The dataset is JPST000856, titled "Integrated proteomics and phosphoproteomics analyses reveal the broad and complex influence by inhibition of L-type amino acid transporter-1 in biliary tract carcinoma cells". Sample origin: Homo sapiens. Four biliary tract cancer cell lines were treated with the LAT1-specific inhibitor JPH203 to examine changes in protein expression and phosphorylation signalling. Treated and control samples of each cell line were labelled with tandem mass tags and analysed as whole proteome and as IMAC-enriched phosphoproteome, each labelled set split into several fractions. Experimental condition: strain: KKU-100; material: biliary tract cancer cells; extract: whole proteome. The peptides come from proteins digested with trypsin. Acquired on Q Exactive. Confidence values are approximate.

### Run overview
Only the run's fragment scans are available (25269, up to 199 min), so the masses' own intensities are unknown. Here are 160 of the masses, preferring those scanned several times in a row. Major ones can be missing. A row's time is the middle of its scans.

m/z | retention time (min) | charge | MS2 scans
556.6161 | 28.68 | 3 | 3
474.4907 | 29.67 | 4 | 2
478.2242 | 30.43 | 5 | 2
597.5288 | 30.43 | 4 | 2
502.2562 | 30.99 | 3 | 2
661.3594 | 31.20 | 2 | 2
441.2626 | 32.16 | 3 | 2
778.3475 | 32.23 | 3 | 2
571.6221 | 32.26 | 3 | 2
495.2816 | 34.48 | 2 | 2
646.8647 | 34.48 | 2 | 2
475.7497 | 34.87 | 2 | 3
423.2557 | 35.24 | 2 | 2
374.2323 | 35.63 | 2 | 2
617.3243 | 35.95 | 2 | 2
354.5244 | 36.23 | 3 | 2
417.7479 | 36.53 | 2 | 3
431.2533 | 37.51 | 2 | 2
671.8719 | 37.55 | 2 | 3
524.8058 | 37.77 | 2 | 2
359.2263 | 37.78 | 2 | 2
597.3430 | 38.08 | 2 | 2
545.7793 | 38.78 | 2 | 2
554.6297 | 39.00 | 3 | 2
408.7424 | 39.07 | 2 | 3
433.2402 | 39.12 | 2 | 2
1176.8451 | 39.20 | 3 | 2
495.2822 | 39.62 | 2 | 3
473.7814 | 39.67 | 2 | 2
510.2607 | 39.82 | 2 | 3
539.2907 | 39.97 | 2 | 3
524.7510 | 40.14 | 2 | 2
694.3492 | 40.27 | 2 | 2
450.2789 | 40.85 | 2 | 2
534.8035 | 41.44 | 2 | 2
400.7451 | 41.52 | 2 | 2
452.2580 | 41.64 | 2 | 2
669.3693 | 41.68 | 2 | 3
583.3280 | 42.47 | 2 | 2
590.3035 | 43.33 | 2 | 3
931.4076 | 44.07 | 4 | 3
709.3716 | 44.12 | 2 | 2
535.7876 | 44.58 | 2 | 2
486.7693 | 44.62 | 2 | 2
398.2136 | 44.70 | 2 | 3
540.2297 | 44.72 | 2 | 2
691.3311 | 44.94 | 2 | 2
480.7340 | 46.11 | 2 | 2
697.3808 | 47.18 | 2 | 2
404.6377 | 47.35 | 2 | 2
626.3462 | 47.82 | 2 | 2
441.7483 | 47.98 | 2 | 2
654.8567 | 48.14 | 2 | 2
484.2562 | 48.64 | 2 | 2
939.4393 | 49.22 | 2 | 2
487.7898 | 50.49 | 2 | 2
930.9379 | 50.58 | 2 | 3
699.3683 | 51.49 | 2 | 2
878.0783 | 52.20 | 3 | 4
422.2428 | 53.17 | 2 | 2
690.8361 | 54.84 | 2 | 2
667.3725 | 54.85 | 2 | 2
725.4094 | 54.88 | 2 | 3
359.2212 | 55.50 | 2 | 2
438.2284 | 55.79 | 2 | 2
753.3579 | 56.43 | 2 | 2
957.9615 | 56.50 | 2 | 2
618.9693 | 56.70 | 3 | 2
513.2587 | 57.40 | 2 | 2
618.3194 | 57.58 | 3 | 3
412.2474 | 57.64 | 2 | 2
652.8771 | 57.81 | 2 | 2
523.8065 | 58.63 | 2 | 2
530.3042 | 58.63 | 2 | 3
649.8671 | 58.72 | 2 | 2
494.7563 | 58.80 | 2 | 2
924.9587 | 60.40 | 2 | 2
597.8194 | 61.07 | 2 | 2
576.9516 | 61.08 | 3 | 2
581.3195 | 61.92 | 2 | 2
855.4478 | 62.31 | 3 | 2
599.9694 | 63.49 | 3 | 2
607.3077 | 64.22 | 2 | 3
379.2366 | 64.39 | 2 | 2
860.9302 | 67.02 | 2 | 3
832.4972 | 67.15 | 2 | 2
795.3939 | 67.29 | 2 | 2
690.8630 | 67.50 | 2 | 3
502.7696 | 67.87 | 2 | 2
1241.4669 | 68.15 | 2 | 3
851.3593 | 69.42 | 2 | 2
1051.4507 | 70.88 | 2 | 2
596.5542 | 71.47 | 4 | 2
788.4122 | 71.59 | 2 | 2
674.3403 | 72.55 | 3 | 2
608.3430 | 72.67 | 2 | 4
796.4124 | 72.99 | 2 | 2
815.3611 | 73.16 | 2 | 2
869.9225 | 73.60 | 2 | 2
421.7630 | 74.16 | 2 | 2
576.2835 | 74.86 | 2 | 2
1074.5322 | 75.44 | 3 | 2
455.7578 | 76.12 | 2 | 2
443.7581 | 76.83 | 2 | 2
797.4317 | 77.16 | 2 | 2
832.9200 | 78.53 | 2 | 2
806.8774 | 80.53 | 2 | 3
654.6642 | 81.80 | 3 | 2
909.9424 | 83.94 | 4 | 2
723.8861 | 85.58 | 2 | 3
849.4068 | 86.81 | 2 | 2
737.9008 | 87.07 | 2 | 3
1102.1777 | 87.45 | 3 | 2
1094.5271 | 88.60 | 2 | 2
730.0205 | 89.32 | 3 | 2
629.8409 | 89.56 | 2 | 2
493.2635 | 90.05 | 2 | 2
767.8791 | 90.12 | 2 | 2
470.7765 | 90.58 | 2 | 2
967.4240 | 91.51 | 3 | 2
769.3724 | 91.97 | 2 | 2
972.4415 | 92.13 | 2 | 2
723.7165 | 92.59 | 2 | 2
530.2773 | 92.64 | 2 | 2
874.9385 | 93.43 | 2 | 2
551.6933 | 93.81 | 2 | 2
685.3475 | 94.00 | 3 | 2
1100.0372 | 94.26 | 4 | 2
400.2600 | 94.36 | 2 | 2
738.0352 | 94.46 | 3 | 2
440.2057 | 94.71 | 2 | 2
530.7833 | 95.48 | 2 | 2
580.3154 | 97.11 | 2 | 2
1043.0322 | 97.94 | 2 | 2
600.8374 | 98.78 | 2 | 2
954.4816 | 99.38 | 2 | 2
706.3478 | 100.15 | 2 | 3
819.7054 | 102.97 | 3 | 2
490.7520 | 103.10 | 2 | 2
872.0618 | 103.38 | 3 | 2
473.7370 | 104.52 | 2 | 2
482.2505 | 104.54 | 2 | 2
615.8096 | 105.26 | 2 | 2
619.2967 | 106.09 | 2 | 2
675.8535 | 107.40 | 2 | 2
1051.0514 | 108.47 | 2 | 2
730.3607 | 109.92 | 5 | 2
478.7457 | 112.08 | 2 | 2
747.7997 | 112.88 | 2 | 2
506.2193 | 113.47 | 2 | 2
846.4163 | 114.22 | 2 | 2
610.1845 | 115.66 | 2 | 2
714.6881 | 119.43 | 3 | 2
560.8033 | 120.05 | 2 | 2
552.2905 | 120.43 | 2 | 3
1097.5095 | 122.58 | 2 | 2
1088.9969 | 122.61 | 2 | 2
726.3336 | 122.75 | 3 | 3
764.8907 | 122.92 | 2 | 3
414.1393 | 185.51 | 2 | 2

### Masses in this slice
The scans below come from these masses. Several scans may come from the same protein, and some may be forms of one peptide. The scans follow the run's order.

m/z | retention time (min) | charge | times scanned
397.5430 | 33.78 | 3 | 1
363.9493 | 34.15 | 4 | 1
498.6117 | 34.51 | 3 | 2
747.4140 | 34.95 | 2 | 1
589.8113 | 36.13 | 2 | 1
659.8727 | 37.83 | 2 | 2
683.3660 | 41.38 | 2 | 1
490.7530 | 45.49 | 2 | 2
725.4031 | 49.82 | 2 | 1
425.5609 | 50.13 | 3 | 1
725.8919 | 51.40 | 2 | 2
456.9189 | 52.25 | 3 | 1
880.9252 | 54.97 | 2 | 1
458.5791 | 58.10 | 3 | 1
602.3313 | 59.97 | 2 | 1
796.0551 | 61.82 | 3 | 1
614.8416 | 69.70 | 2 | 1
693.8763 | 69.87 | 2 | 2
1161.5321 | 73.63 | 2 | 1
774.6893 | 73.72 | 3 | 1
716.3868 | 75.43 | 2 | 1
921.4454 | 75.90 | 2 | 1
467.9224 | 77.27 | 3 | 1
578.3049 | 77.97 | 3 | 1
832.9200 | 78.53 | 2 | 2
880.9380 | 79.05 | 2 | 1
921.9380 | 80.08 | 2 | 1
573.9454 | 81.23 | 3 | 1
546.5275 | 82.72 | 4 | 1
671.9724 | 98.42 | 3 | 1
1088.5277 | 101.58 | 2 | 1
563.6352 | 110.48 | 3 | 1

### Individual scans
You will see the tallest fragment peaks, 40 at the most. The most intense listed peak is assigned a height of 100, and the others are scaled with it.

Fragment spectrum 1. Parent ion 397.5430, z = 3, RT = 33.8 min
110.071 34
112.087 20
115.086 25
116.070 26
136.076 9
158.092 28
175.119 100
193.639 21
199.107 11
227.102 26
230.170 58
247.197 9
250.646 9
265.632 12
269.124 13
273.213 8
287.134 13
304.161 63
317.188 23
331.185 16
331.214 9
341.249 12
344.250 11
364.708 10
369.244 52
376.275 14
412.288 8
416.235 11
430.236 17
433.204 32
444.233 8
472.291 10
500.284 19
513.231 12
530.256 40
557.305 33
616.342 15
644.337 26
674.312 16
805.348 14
Candidate: [TMT6plex]-RMGSPEER
P(correct): 99%
Fragment assignments: immonium R-NH3 112.087, y1-NH3 158.092, y1 175.119, b1^2 193.639, PE-CO internal 199.107, PE internal 227.102, whole tag 230.170, b2-NH3^2 250.646, y4^2 265.632, y2-NH3 287.134, y2 304.161, b4^2 331.185, y3 433.204, b6^2 444.233, b2-NH3 500.284, y4-NH3 513.231, y4 530.256, b3-NH3 557.305, b4-NH3 644.337, y6 674.312, y7 805.348

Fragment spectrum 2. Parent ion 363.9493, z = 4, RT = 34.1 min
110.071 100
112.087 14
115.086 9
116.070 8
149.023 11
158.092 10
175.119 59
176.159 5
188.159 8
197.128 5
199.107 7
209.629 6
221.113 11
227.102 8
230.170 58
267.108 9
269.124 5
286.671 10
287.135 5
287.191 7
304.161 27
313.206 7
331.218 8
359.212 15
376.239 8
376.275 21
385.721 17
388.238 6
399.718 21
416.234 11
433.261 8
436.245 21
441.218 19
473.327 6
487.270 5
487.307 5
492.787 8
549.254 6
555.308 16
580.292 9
Candidate: [TMT6plex]-GQ[Deamidated]RPETLHER
P(correct): 98%
Fragment assignments: immonium H 110.071, immonium R-NH3 112.087, y1-NH3 158.092, y1 175.119, PE-CO internal 199.107, y3^2 221.113, PE internal 227.102, whole tag 230.170, HE internal 267.108, b3^2 286.671, y2-NH3 287.135, b1 287.191, y2 304.161, a2 388.238, b5^2 399.718, b2 416.234, y3 441.218, b3-NH3 555.308

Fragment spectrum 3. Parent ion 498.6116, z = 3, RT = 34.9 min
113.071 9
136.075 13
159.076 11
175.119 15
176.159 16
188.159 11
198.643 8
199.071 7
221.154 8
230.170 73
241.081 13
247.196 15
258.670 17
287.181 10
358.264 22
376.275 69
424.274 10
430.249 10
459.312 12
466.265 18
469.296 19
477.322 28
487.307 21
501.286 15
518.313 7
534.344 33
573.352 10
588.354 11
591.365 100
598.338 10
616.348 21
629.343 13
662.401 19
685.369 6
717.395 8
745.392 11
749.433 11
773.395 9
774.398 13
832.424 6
Candidate: [TMT6plex]-KEEESAGGTK[TMT6plex]
P(correct): 70%
Competing matches: K[TMT6plex]EEESAGGTK[TMT6plex] (prob. 30%)
Fragment assignments (first sequence): SA internal 159.076, whole tag 230.170, y3-H2O^2 258.670, y4-H2O^2 287.181, b1 358.264, y1 376.275, a2 459.312, b2-H2O 469.296, y2 477.322, b2 487.307, y3 534.344, y4-H2O 573.352, a3 588.354, y4 591.365, b3-H2O 598.338, b3 616.348, y5 662.401, a4 717.395, b4 745.392, y6 749.433, b5 832.424

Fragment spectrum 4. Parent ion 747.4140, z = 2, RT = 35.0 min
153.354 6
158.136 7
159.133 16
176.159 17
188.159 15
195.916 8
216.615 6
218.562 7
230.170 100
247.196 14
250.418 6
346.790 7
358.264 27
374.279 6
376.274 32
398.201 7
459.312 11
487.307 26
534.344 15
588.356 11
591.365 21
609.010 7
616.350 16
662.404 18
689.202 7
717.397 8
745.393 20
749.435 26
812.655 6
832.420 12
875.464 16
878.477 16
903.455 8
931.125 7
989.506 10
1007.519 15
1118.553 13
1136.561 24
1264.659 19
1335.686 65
Candidate: K[TMT6plex]EEESAGGTK[TMT6plex]
P(correct): 90%
Competing matches: [TMT6plex]-KEEESAGGTK[TMT6plex] (prob. 5%)
Fragment assignments (first sequence): whole tag 230.170, y1-H2O 358.264, y1 376.274, a2 459.312, b2 487.307, y3 534.344, a3 588.356, y4 591.365, b3 616.350, y5 662.404, a4 717.397, b4 745.393, y6 749.435, b5 832.420, a6 875.464, y7 878.477, b6 903.455, y8-H2O 989.506, y8 1007.519, b9 1118.553, y9 1136.561

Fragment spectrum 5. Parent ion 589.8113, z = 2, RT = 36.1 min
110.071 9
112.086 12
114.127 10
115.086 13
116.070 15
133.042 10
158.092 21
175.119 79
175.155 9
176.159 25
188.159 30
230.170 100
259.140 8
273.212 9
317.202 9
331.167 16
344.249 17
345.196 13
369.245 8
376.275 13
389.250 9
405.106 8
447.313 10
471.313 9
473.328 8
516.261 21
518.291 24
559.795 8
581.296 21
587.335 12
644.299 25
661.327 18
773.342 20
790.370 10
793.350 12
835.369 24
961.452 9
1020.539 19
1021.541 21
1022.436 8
Candidate: [TMT6plex]-RC[Carbamidomethyl]DELTR
P(correct): 99%
Fragment assignments: immonium R-NH3 112.086, immonium C(cam) 133.042, y1-NH3 158.092, y1 175.119, whole tag 230.170, y2-NH3 259.140, y3 389.250, C[Carbamidomethyl]DE internal 405.106, y4 518.291, precursor-NH3^2 581.296, b3-NH3 644.299, b3 661.327, b4-NH3 773.342, b4 790.370, y6 793.350

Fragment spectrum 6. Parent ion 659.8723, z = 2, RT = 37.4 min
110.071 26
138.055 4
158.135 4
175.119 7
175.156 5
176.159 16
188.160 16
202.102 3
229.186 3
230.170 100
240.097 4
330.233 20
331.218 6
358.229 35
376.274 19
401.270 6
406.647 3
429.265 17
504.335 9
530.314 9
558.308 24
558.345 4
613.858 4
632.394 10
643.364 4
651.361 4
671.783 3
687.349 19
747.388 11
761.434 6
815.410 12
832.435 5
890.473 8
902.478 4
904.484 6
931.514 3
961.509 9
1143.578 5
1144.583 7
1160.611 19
Candidate: [TMT6plex]-QAEEQQK[TMT6plex]
P(correct): 99%
Fragment assignments: whole tag 230.170, a1 330.233, b1 358.229, y1 376.274, a2 401.270, b2 429.265, y2 504.335, a3 530.314, b3 558.308, y3 632.394, precursor-NH3^2 651.361, b4 687.349, y4 761.434, b5 815.410, y5 890.473, y6 961.509

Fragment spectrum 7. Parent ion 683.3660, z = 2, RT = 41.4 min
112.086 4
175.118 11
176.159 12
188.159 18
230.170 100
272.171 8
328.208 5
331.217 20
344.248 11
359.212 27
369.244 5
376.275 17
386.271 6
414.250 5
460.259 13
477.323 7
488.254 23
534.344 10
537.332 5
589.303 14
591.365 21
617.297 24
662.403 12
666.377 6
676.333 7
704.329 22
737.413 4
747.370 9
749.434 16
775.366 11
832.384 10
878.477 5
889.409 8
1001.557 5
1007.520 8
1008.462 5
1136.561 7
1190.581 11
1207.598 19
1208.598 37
Compared with scan 4, this peptide measures about 128.10 Da lighter. Shared peaks include that scan's y1, y3, y4, y5, y6, y7 and y8. Moved by the same mass: scan 4's b2 to 359.212 (b1 here), b3 to 488.254 (b2 here), b4 to 617.297 (b3 here), b5 to 704.329 (b4 here), b6 to 775.366 (b5 here).
Candidate: [TMT6plex]-EEESAGGTK[TMT6plex]
P(correct): 99%
Fragment assignments: whole tag 230.170, a1 331.217, b1 359.212, y1 376.275, a2 460.259, y2 477.323, b2 488.254, y3 534.344, a3 589.303, y4 591.365, b3 617.297, y5 662.403, a4 676.333, b4 704.329, a5 747.370, y6 749.434, b5 775.366, b6 832.384, y7 878.477, b7 889.409, y8 1007.520

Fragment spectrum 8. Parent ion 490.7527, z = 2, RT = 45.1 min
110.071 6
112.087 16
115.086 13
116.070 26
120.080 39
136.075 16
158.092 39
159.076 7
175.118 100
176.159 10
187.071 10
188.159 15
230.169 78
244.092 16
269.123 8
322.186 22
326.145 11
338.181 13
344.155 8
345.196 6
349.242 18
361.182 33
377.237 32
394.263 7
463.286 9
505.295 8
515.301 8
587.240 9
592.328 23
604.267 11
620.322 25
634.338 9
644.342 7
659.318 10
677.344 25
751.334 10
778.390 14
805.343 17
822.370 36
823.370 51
Candidate: [TMT6plex]-GADFGER
P(correct): 25%
Competing matches: something else (prob. 75%)
Fragment assignments: immonium R-NH3 112.087, immonium F 120.080, y1-NH3 158.092, y1 175.118, whole tag 230.169, y3-NH3 344.155, y3 361.182, a4 592.328, b4 620.322, b5 677.344

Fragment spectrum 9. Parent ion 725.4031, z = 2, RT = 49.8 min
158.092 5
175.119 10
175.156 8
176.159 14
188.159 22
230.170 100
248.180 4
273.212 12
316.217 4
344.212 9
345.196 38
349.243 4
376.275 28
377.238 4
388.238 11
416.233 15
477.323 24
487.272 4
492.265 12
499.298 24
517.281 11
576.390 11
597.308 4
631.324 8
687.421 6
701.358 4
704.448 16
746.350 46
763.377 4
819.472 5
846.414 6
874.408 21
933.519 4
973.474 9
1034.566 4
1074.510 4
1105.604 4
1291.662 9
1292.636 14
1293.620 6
Candidate: [TMT6plex]-DATNDQVTK[TMT6plex]
P(correct): 99%
Fragment assignments: whole tag 230.170, y4-NH3^2 344.212, b1 345.196, y1 376.275, a2 388.238, b2 416.233, y2 477.323, b3 517.281, y3 576.390, b4 631.324, y4-NH3 687.421, y4 704.448, b5 746.350, y5 819.472, a6 846.414, b6 874.408, y6 933.519, b7 973.474, y7 1034.566, y8 1105.604

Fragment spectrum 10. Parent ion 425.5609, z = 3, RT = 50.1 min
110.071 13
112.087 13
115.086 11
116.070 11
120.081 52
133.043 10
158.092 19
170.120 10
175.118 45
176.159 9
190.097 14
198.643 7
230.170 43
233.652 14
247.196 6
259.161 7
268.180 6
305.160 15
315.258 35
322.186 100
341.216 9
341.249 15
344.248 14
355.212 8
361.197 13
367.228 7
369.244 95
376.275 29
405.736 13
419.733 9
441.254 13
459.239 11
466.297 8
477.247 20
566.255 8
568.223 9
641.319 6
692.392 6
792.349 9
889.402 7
Candidate: [TMT6plex]-RPPEEDFR
P(correct): 99%
Fragment assignments: immonium R-NH3 112.087, immonium F 120.081, y1-NH3 158.092, y1 175.118, whole tag 230.170, b2-NH3^2 233.652, y2-NH3 305.160, y2 322.186, b4^2 355.212, b5^2 419.733, b2-NH3 466.297, b6^2 477.247, y4 566.255, PPEED internal 568.223, b4-NH3 692.392, y6 792.349, y7 889.402

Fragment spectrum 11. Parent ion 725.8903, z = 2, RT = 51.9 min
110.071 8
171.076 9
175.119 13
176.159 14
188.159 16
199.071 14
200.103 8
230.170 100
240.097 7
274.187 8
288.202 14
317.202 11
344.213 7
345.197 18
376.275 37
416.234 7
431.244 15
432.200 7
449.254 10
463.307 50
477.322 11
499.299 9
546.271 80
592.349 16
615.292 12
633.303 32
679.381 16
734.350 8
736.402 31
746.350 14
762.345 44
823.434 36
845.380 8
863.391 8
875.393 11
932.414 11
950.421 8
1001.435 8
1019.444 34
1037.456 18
Against scan 9, the neutral mass is about 0.97 Da heavier. Recurring here: scan 9's b1, b2, b5, y1 and y2. Moved by the same mass: that scan's b6 to 875.393.
Candidate: [TMT6plex]-DATNDQ[Deamidated]VTK[TMT6plex]
P(correct): 80%
Competing matches: something else (prob. 20%)
Fragment assignments: whole tag 230.170, a1 317.202, y4-H2O^2 344.213, b1 345.197, y1 376.275, b2 416.234, y2 477.322, b5 746.350, b6 875.393

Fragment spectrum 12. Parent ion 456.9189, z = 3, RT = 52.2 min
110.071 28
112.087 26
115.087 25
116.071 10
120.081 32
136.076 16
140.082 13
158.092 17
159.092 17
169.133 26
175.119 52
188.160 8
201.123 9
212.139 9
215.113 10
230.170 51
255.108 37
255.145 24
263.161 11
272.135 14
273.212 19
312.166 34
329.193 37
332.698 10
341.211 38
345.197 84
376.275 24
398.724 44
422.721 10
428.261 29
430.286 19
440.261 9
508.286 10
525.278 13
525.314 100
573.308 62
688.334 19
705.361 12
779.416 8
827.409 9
Candidate: [TMT6plex]-DLN[Deamidated]DRPVGPR
P(correct): 99%
Fragment assignments: immonium R-NH3 112.087, y1-NH3 158.092, y1 175.119, whole tag 230.170, y2-NH3 255.145, y5^2 263.161, DR internal 272.135, y3-NH3 312.166, y3 329.193, y6-NH3^2 332.698, y6^2 341.211, b1 345.197, y7^2 398.724, b5^2 422.721, y4 428.261, a2 430.286, y5-NH3 508.286, y5 525.314, b3 573.308, b4 688.334, y7-NH3 779.416, b5-NH3 827.409

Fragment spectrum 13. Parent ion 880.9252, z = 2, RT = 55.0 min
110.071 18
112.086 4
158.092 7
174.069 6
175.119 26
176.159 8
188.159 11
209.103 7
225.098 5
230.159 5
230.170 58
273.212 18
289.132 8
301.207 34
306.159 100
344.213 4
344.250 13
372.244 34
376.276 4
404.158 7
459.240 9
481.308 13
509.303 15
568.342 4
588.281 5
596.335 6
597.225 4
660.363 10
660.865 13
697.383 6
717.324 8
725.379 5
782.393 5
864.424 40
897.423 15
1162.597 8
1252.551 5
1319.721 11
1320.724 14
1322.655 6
Candidate: [TMT6plex]-AAHSEGN[Deamidated]TTAGLDMR
P(correct): 99%
Fragment assignments: immonium H 110.071, immonium R-NH3 112.086, y1-NH3 158.092, y1 175.119, AH internal 209.103, HS internal 225.098, whole tag 230.170, a1 273.212, y2-NH3 289.132, b1 301.207, y2 306.159, a2 344.250, b2 372.244, y3-NH3 404.158, a3 481.308, b3 509.303, a4 568.342, b4 596.335, a5 697.383, b5 725.379, b6 782.393, y8 864.424, b7 897.423, y12 1252.551, b12-H2O 1322.655

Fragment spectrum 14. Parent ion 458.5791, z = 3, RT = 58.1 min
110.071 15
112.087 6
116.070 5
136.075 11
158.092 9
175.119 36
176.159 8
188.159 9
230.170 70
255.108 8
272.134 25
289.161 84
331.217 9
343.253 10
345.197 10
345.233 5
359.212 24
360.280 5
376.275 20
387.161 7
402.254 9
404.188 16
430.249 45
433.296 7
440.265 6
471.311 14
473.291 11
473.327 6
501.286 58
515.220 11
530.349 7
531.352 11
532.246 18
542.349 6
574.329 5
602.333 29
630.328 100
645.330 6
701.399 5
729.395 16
Candidate: [TMT6plex]-EAAEVLQN[Deamidated]NR
P(correct): 98%
Fragment assignments: immonium R-NH3 112.087, y1-NH3 158.092, y1 175.119, whole tag 230.170, y2-NH3 272.134, y2 289.161, a1 331.217, b1 359.212, y3-NH3 387.161, a2 402.254, y3 404.188, b2 430.249, a3 473.291, b3 501.286, y4-NH3 515.220, y4 532.246, a4 602.333, b4 630.328, y5 645.330, a5 701.399, b5 729.395

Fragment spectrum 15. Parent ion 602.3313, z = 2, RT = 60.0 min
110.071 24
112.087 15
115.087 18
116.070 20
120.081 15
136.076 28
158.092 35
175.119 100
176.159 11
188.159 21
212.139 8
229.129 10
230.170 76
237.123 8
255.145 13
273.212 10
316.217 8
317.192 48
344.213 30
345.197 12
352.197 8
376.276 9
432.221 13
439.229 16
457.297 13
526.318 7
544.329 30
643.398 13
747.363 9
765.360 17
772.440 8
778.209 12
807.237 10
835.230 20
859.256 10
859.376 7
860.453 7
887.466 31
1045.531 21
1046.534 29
Candidate: [TMT6plex]-NLSVEDAAR
P(correct): 99%
Fragment assignments: immonium R-NH3 112.087, y1-NH3 158.092, y1 175.119, y2-NH3 229.129, whole tag 230.170, a1 316.217, y3 317.192, b1 344.213, y4 432.221, b2 457.297, b3-H2O 526.318, b3 544.329, b4 643.398, y7 747.363, b5 772.440, y8 860.453, b6 887.466

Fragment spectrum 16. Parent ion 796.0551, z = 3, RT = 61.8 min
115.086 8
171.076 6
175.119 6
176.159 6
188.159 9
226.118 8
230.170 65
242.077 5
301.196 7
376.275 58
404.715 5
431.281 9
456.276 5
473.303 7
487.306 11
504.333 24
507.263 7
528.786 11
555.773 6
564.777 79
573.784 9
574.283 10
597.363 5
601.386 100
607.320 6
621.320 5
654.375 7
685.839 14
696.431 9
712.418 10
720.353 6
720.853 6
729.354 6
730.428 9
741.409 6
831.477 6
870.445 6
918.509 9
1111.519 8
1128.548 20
Candidate: [TMT6plex]-SRPTSEGS[Phospho]DIESTEPQK[TMT6plex]
P(correct): 85%
Competing matches: [TMT6plex]-SRPTS[Phospho]EGSDIESTEPQK[TMT6plex] (prob. 10%)
Fragment assignments (first sequence): PQ internal 226.118, whole tag 230.170, y3^2 301.196, y1 376.275, b2-NH3 456.276, b2 473.303, y2-NH3 487.306, y2 504.333, b8-H3PO4^2 507.263, b9-H3PO4^2 564.777, y3 601.386, b10-H3PO4^2 621.320, b4-NH3 654.375, b11-H3PO4^2 685.839, y4-H2O 712.418, b12-H3PO4^2 729.354, y4 730.428, b5-NH3 741.409, y5 831.477, b6-NH3 870.445, y6 918.509, b9-H3PO4 1128.548

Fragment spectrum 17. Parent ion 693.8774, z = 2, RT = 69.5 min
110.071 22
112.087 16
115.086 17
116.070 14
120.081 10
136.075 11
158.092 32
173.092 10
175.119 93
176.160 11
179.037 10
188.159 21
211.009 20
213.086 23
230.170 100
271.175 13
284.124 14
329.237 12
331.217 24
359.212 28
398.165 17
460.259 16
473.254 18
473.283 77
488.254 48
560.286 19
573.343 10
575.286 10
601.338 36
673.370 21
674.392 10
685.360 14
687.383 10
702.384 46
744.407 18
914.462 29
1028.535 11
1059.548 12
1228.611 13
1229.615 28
Candidate: [TMT6plex]-EELTPDANIR
P(correct): 99%
Fragment assignments: immonium R-NH3 112.087, y1-NH3 158.092, y1 175.119, PD internal 213.086, whole tag 230.170, y2-NH3 271.175, PDA internal 284.124, a1 331.217, b1 359.212, PDAN internal 398.165, a2 460.259, y4 473.283, b2 488.254, a3 573.343, b3 601.338, a4 674.392, y6 685.360, b4 702.384, b6 914.462, y9 1028.535

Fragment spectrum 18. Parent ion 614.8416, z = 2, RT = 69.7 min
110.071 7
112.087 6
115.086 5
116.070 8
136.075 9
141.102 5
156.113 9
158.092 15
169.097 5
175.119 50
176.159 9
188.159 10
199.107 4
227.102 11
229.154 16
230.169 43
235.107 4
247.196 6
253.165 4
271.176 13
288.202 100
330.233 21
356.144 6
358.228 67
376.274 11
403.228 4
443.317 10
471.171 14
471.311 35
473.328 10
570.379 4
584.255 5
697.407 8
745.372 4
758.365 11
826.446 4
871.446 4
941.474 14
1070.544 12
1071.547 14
Candidate: [TMT6plex]-QLPEEDLR
P(correct): 99%
Fragment assignments: immonium R-NH3 112.087, y1-NH3 158.092, y1 175.119, PE-CO internal 199.107, PE internal 227.102, whole tag 230.169, y2-NH3 271.176, y2 288.202, a1 330.233, PEE internal 356.144, b1 358.228, y3 403.228, a2 443.317, PEED internal 471.171, b2 471.311, PEEDL internal 584.255, b4 697.407, y6 758.365, b5 826.446, y7 871.446, b6 941.474

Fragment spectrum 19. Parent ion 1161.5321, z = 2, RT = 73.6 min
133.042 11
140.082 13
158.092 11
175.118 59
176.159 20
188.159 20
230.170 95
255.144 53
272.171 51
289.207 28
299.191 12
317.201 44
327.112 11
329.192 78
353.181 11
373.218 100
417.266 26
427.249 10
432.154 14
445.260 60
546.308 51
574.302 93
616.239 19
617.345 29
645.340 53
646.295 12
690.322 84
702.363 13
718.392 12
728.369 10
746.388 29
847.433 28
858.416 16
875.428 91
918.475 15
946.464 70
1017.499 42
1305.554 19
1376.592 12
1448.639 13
Candidate: [TMT6plex]-SQEATEAAPSC[Carbamidomethyl]VGDMADTPR
P(correct): 99%
Fragment assignments: immonium C(cam) 133.042, y1-NH3 158.092, y1 175.118, whole tag 230.170, y2-NH3 255.144, y2 272.171, a1 289.207, b1 317.201, y3 373.218, a2 417.266, b2-H2O 427.249, C[Carbamidomethyl]VGD internal 432.154, b2 445.260, a3 546.308, b3 574.302, PSC[Carbamidomethyl]VGD internal 616.239, a4 617.345, b4 645.340, y6 690.322, a5 718.392, b5-H2O 728.369, b5 746.388, a6 847.433, b6 875.428, a7 918.475, b7 946.464, b8 1017.499, y12 1305.554, y13 1376.592

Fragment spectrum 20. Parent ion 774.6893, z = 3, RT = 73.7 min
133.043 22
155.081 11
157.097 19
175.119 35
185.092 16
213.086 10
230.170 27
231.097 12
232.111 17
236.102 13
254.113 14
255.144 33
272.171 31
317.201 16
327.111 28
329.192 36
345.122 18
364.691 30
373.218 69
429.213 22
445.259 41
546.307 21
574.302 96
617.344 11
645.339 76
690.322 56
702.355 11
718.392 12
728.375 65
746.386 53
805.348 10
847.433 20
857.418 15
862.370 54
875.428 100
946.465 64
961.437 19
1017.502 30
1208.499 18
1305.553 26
Same neutral mass as scan 19, in a different charge state and at about the same time. Shared peaks include scan 19's b6, b7, b8, y1, y2, y3, y6 and y12.
Candidate: [TMT6plex]-SQEATEAAPSC[Carbamidomethyl]VGDMADTPR
P(correct): 99%
Fragment assignments: immonium C(cam) 133.043, VG internal 157.097, y1 175.119, PS internal 185.092, TE-H2O internal 213.086, whole tag 230.170, TE internal 231.097, y2-NH3 255.144, y2 272.171, b1 317.201, PSC[Carbamidomethyl]-H2O internal 327.111, PSC[Carbamidomethyl] internal 345.122, y3 373.218, b2 445.259, a3 546.307, b3 574.302, a4 617.344, b4 645.339, y6 690.322, a5 718.392, b5-H2O 728.375, b5 746.386, y7 805.348, a6 847.433, b6-H2O 857.418, y8 862.370, b6 875.428, b7 946.465, y9 961.437, b8 1017.502, y11 1208.499, y12 1305.553

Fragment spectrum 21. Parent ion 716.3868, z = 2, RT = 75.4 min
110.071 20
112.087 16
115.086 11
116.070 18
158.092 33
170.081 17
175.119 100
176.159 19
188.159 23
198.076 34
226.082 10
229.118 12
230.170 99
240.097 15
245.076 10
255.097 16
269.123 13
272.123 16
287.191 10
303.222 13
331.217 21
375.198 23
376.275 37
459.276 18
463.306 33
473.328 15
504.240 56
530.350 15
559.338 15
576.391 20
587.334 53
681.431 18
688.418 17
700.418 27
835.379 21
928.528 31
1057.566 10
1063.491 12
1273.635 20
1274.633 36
Candidate: [TMT6plex]-TQQILDEAER
P(correct): 99%
Fragment assignments: immonium R-NH3 112.087, y1-NH3 158.092, y1 175.119, whole tag 230.170, a1 303.222, b1 331.217, y3 375.198, b2 459.276, y4 504.240, a3 559.338, b3 587.334, b4 700.418, b6 928.528, b7 1057.566

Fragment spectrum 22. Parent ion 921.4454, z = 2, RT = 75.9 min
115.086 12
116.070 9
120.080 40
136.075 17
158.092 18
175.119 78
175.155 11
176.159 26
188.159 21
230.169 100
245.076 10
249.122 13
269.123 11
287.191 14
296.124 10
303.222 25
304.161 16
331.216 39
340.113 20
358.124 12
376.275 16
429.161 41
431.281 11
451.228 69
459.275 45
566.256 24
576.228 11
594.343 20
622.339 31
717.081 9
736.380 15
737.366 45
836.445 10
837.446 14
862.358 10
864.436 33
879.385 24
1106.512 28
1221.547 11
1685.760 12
Candidate: [TMT6plex]-TQYNQVPSEDFER
P(correct): 99%
Fragment assignments: immonium F 120.080, immonium Y 136.075, y1-NH3 158.092, y1 175.119, whole tag 230.169, ED internal 245.076, a1 303.222, y2 304.161, b1 331.216, PSED internal 429.161, a2 431.281, y3 451.228, b2 459.275, y4 566.256, PSEDF internal 576.228, a3 594.343, b3 622.339, b4 736.380, a5 836.445, y7-NH3 862.358, b5 864.436, y7 879.385, y9 1106.512

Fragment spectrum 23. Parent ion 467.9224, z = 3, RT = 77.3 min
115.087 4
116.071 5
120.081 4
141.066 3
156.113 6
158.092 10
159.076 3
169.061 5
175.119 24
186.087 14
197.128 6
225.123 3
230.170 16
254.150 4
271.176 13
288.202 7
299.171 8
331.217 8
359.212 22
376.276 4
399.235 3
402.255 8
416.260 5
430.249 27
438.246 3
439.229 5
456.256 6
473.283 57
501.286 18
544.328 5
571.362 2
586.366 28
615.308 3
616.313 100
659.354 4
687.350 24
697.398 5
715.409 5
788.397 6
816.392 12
Candidate: [TMT6plex]-EAADAELGQLR
P(correct): 99%
Fragment assignments: y1-NH3 158.092, y1 175.119, GQ internal 186.087, whole tag 230.170, y2-NH3 271.176, y2 288.202, LGQ internal 299.171, a1 331.217, b1 359.212, y3-NH3 399.235, a2 402.255, y3 416.260, b2 430.249, y4-NH3 456.256, y4 473.283, b3 501.286, y5 586.366, b4 616.313, a5 659.354, b5 687.350, y6-H2O 697.398, y6 715.409, a6 788.397, b6 816.392

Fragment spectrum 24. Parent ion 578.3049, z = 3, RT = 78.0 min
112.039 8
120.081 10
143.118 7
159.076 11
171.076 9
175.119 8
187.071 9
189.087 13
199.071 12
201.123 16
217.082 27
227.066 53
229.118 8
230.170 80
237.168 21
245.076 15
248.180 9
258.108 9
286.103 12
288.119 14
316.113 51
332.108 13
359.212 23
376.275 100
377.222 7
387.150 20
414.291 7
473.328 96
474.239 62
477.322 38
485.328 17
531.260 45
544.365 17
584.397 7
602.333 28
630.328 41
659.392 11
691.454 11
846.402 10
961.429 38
Candidate: [TMT6plex]-EN[Deamidated]GVTDDLDAPK[TMT6plex]
P(correct): 99%
Fragment assignments: DA-CO internal 159.076, DA internal 187.071, TD-CO internal 189.087, TD-H2O internal 199.071, VT internal 201.123, TD internal 217.082, DL internal 229.118, whole tag 230.170, y2^2 237.168, TDD internal 332.108, b1 359.212, y1 376.275, y2 473.328, b2 474.239, b3 531.260, y3 544.365, a4 602.333, b4 630.328, y4 659.392, b6 846.402, b7 961.429

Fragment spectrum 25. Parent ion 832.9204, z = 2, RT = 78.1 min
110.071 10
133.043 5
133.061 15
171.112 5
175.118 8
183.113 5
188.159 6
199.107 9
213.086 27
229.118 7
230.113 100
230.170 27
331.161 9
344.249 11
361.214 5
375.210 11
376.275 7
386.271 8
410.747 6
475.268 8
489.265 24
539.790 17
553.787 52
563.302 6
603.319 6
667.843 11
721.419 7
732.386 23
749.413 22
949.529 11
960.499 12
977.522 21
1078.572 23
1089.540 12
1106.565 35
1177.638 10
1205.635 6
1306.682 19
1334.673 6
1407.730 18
Candidate: [TMT6plex]-RSFEVEEVETPN
P(correct): 99%
Fragment assignments: y1 133.061, TP-CO internal 171.112, TP internal 199.107, y2-NH3 213.086, EV internal 229.118, y2 230.113, whole tag 230.170, y3 331.161, b1 386.271, b6^2 489.265, b7^2 553.787, b8^2 603.319, b9^2 667.843, a4 721.419, b4-NH3 732.386, b4 749.413, a6 949.529, b6-NH3 960.499, b6 977.522, a7 1078.572, b7-NH3 1089.540, b7 1106.565, a8 1177.638, b8 1205.635, a9 1306.682, b9 1334.673

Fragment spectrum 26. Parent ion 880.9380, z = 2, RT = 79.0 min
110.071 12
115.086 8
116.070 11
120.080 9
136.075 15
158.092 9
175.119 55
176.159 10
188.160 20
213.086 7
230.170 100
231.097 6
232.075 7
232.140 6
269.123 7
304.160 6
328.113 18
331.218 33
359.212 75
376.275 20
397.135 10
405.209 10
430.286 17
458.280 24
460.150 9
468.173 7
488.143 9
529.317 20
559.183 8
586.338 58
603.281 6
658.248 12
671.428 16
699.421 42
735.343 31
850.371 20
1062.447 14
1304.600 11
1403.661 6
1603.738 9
Candidate: [TMT6plex]-EVAGLPDDC[Carbamidomethyl]AVTER
P(correct): 99%
Fragment assignments: y1-NH3 158.092, y1 175.119, PD internal 213.086, whole tag 230.170, TE internal 231.097, C[Carbamidomethyl]A internal 232.075, y2 304.160, PDD internal 328.113, a1 331.218, b1 359.212, y3 405.209, a2 430.286, b2 458.280, PDDC[Carbamidomethyl] internal 488.143, b3 529.317, PDDC[Carbamidomethyl]A internal 559.183, b4 586.338, PDDC[Carbamidomethyl]AV internal 658.248, a5 671.428, b5 699.421, y6 735.343, y7 850.371, y9 1062.447

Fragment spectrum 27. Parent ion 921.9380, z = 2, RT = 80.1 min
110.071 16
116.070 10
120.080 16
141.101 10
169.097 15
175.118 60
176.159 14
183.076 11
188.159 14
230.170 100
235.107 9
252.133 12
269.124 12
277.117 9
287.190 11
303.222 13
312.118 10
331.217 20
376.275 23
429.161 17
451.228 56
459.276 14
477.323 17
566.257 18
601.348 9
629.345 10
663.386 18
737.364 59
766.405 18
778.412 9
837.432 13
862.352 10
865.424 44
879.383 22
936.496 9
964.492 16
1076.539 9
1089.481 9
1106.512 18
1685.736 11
Against scan 22, the neutral mass is about 0.99 Da heavier. Shared peaks include that scan's b1, b2, y1, y3, y4, y7 and y9. Moved by the same mass: that scan's b4 to 737.364, b5 to 865.424.
Candidate: [TMT6plex]-TQYN[Deamidated]QVPSEDFER
P(correct): 99%
Fragment assignments: immonium F 120.080, y1 175.118, whole tag 230.170, FE internal 277.117, a1 303.222, b1 331.217, PSED internal 429.161, y3 451.228, b2 459.276, y4 566.257, b4 737.364, a5 837.432, y7-NH3 862.352, b5 865.424, y7 879.383, a6 936.496, b6 964.492, y9-NH3 1089.481, y9 1106.512

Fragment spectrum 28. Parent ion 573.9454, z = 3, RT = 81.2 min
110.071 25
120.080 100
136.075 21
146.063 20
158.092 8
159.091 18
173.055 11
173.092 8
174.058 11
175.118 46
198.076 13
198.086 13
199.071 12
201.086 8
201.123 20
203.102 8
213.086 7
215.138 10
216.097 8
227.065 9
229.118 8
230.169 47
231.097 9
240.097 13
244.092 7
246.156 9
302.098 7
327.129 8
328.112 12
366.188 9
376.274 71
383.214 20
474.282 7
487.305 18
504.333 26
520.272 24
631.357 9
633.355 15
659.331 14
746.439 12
Candidate: [Acetyl]-MNTEAEQQLLHHAR
P(correct): 95%
Fragment assignments: immonium H 110.071, a1 146.063, y1-NH3 158.092, b1 174.058, y1 175.118, y2 246.156, y3-NH3 366.188, y3 383.214, y4 520.272, y5 633.355, y6 746.439

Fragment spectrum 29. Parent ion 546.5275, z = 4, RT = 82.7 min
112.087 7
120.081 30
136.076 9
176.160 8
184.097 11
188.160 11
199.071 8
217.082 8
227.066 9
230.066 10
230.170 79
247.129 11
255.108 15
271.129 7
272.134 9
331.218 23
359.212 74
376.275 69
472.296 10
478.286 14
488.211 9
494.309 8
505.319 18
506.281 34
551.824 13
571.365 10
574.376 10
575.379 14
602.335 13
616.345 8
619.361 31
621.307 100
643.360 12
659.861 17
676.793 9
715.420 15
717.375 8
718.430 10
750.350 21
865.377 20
Candidate: [TMT6plex]-EFDEDSEDRLVNEK[TMT6plex]
P(correct): 99%
Fragment assignments: immonium R-NH3 112.087, immonium F 120.081, SE-H2O internal 199.071, SE internal 217.082, whole tag 230.170, DR internal 272.134, a1 331.218, b1 359.212, y1 376.275, a2 478.286, SEDR internal 488.211, y6^2 494.309, y2 505.319, b2 506.281, y7^2 551.824, y3-NH3 602.335, y8^2 616.345, y3 619.361, b3 621.307, y9^2 659.861, b9^2 676.793, y10^2 717.375, y4 718.430, b4 750.350, b5 865.377

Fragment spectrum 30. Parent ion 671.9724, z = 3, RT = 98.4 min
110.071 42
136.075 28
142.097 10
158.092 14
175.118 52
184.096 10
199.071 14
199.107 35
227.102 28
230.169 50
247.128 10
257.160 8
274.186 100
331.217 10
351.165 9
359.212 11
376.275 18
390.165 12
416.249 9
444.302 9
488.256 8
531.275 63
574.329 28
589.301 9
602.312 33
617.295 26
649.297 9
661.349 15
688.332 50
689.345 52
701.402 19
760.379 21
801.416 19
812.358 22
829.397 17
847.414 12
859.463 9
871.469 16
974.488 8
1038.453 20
Candidate: [TMT6plex]-WDASASEPEYMEDVR
P(correct): 99%
Fragment assignments: immonium Y 136.075, y1-NH3 158.092, y1 175.118, EP-CO internal 199.107, EP internal 227.102, whole tag 230.169, y2-NH3 257.160, y2 274.186, PEY internal 390.165, b1 416.249, b2 531.275, b3 602.312, y5 649.297, a4 661.349, b4 689.345, b5 760.379, y6 812.358, b6-H2O 829.397, b6 847.414, y8 1038.453

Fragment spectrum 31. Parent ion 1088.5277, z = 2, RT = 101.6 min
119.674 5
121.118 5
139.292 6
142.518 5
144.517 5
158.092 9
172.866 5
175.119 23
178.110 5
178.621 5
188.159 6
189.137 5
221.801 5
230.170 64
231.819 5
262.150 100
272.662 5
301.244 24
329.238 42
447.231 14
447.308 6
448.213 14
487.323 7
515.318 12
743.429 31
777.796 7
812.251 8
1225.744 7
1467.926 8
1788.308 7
Candidate: no confident match

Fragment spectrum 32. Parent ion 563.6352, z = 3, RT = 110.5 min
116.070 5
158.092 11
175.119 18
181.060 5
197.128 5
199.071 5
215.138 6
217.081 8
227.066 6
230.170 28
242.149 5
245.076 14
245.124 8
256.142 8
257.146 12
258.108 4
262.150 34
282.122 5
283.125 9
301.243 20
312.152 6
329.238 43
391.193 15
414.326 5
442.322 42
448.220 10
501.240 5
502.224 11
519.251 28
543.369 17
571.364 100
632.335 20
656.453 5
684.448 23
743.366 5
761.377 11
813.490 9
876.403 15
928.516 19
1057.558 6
Candidate: [TMT6plex]-VLELEDELQESR
P(correct): 99%
Fragment assignments: y1-NH3 158.092, y1 175.119, ES-H2O internal 199.071, ES internal 217.081, ED-H2O internal 227.066, whole tag 230.170, LQ internal 242.149, ED internal 245.076, y2-NH3 245.124, QE internal 258.108, y2 262.150, a1 301.243, b1 329.238, y3 391.193, a2 414.326, b2 442.322, y4-H2O 501.240, y4-NH3 502.224, y4 519.251, a3 543.369, b3 571.364, y5 632.335, a4 656.453, b4 684.448, y6-H2O 743.366, y6 761.377, b5 813.490, y7 876.403, b6 928.516, b7 1057.558

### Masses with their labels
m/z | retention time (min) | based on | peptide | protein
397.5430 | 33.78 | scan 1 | [TMT6plex]-RMGSPEER | RAB3GAP1
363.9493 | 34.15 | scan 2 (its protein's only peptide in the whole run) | [TMT6plex]-GQ[Deamidated]RPETLHER | TMEM97 (rests on one peptide)
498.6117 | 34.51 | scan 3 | [TMT6plex]-KEEESAGGTK[TMT6plex] (site uncertain) | UBE2M
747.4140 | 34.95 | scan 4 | K[TMT6plex]EEESAGGTK[TMT6plex] (site uncertain) | UBE2M
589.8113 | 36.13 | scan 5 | [TMT6plex]-RC[Carbamidomethyl]DELTR | DDX5
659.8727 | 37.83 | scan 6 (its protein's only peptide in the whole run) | [TMT6plex]-QAEEQQK[TMT6plex] | VANGL1 (or a close relative) (rests on one peptide)
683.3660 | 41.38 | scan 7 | [TMT6plex]-EEESAGGTK[TMT6plex] | UBE2M
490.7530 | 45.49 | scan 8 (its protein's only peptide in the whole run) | [TMT6plex]-GADFGER (only a guess) | HOXC11, if the peptide is right (rests on one peptide)
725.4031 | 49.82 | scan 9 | [TMT6plex]-DATNDQVTK[TMT6plex] | IDH1
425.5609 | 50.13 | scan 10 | [TMT6plex]-RPPEEDFR | RBM12B
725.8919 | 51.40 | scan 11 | [TMT6plex]-DATNDQ[Deamidated]VTK[TMT6plex] (uncertain) | IDH1, if the peptide is right
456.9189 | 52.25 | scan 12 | [TMT6plex]-DLN[Deamidated]DRPVGPR | RBM12B
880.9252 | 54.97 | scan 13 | [TMT6plex]-AAHSEGN[Deamidated]TTAGLDMR | CCT2
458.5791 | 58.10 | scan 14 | [TMT6plex]-EAAEVLQN[Deamidated]NR | UBE2M
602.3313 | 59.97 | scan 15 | [TMT6plex]-NLSVEDAAR | CAT
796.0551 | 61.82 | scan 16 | [TMT6plex]-SRPTSEGS[Phospho]DIESTEPQK[TMT6plex] (site uncertain) | LARP7
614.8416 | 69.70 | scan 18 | [TMT6plex]-QLPEEDLR | RBM12B
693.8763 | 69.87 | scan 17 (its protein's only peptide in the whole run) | [TMT6plex]-EELTPDANIR | HEATR5A (rests on one peptide)
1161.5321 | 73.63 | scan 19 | [TMT6plex]-SQEATEAAPSC[Carbamidomethyl]VGDMADTPR | SEPTIN9
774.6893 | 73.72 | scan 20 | [TMT6plex]-SQEATEAAPSC[Carbamidomethyl]VGDMADTPR | SEPTIN9
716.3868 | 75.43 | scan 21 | [TMT6plex]-TQQILDEAER | CCT2
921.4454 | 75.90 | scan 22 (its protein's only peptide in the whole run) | [TMT6plex]-TQYNQVPSEDFER | CXADR (rests on one peptide)
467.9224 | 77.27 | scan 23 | [TMT6plex]-EAADAELGQLR | GOLGA3
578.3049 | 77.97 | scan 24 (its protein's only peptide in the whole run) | [TMT6plex]-EN[Deamidated]GVTDDLDAPK[TMT6plex] | DDX50 (rests on one peptide)
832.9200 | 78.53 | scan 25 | [TMT6plex]-RSFEVEEVETPN | SEPTIN9
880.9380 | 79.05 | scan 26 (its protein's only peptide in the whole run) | [TMT6plex]-EVAGLPDDC[Carbamidomethyl]AVTER | MVK (rests on one peptide)
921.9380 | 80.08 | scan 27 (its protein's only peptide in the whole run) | [TMT6plex]-TQYN[Deamidated]QVPSEDFER | CXADR (rests on one peptide)
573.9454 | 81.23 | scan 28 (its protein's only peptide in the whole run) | [Acetyl]-MNTEAEQQLLHHAR | OSBPL1A (rests on one peptide)
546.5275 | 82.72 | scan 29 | [TMT6plex]-EFDEDSEDRLVNEK[TMT6plex] | SEPTIN9
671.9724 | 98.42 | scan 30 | [TMT6plex]-WDASASEPEYMEDVR | MFN1
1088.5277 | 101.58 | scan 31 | unassigned | -
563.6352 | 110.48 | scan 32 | [TMT6plex]-VLELEDELQESR | GOLGA3

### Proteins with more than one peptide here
- Scans 3, 4, 7 and 14: 3 peptides of NEDD8-conjugating enzyme Ubc12 (UBE2M, P61081). These scans cover residues 12-21 and 148-157 of its 183 residues.
- Scans 10, 12 and 18: 3 peptides of RNA-binding protein 12B (RBM12B, Q8IXT5). These scans cover residues 677-684, 845-852 and 985-994 of its 1001 residues.
- Scans 13 and 21: 2 peptides of T-complex protein 1 subunit beta (CCT2, P78371). These scans cover residues 379-388 and 467-481 of its 535 residues.
- Scans 19, 20, 25 and 29: 3 peptides of Septin-9 (SEPTIN9, Q9UHD8). These scans cover residues 29-40, 238-257 and 477-490 of its 586 residues.
- Scans 23 and 32: 2 peptides of Golgin subfamily A member 3 (GOLGA3, Q08378). These scans cover residues 1018-1028 and 1083-1094 of its 1498 residues.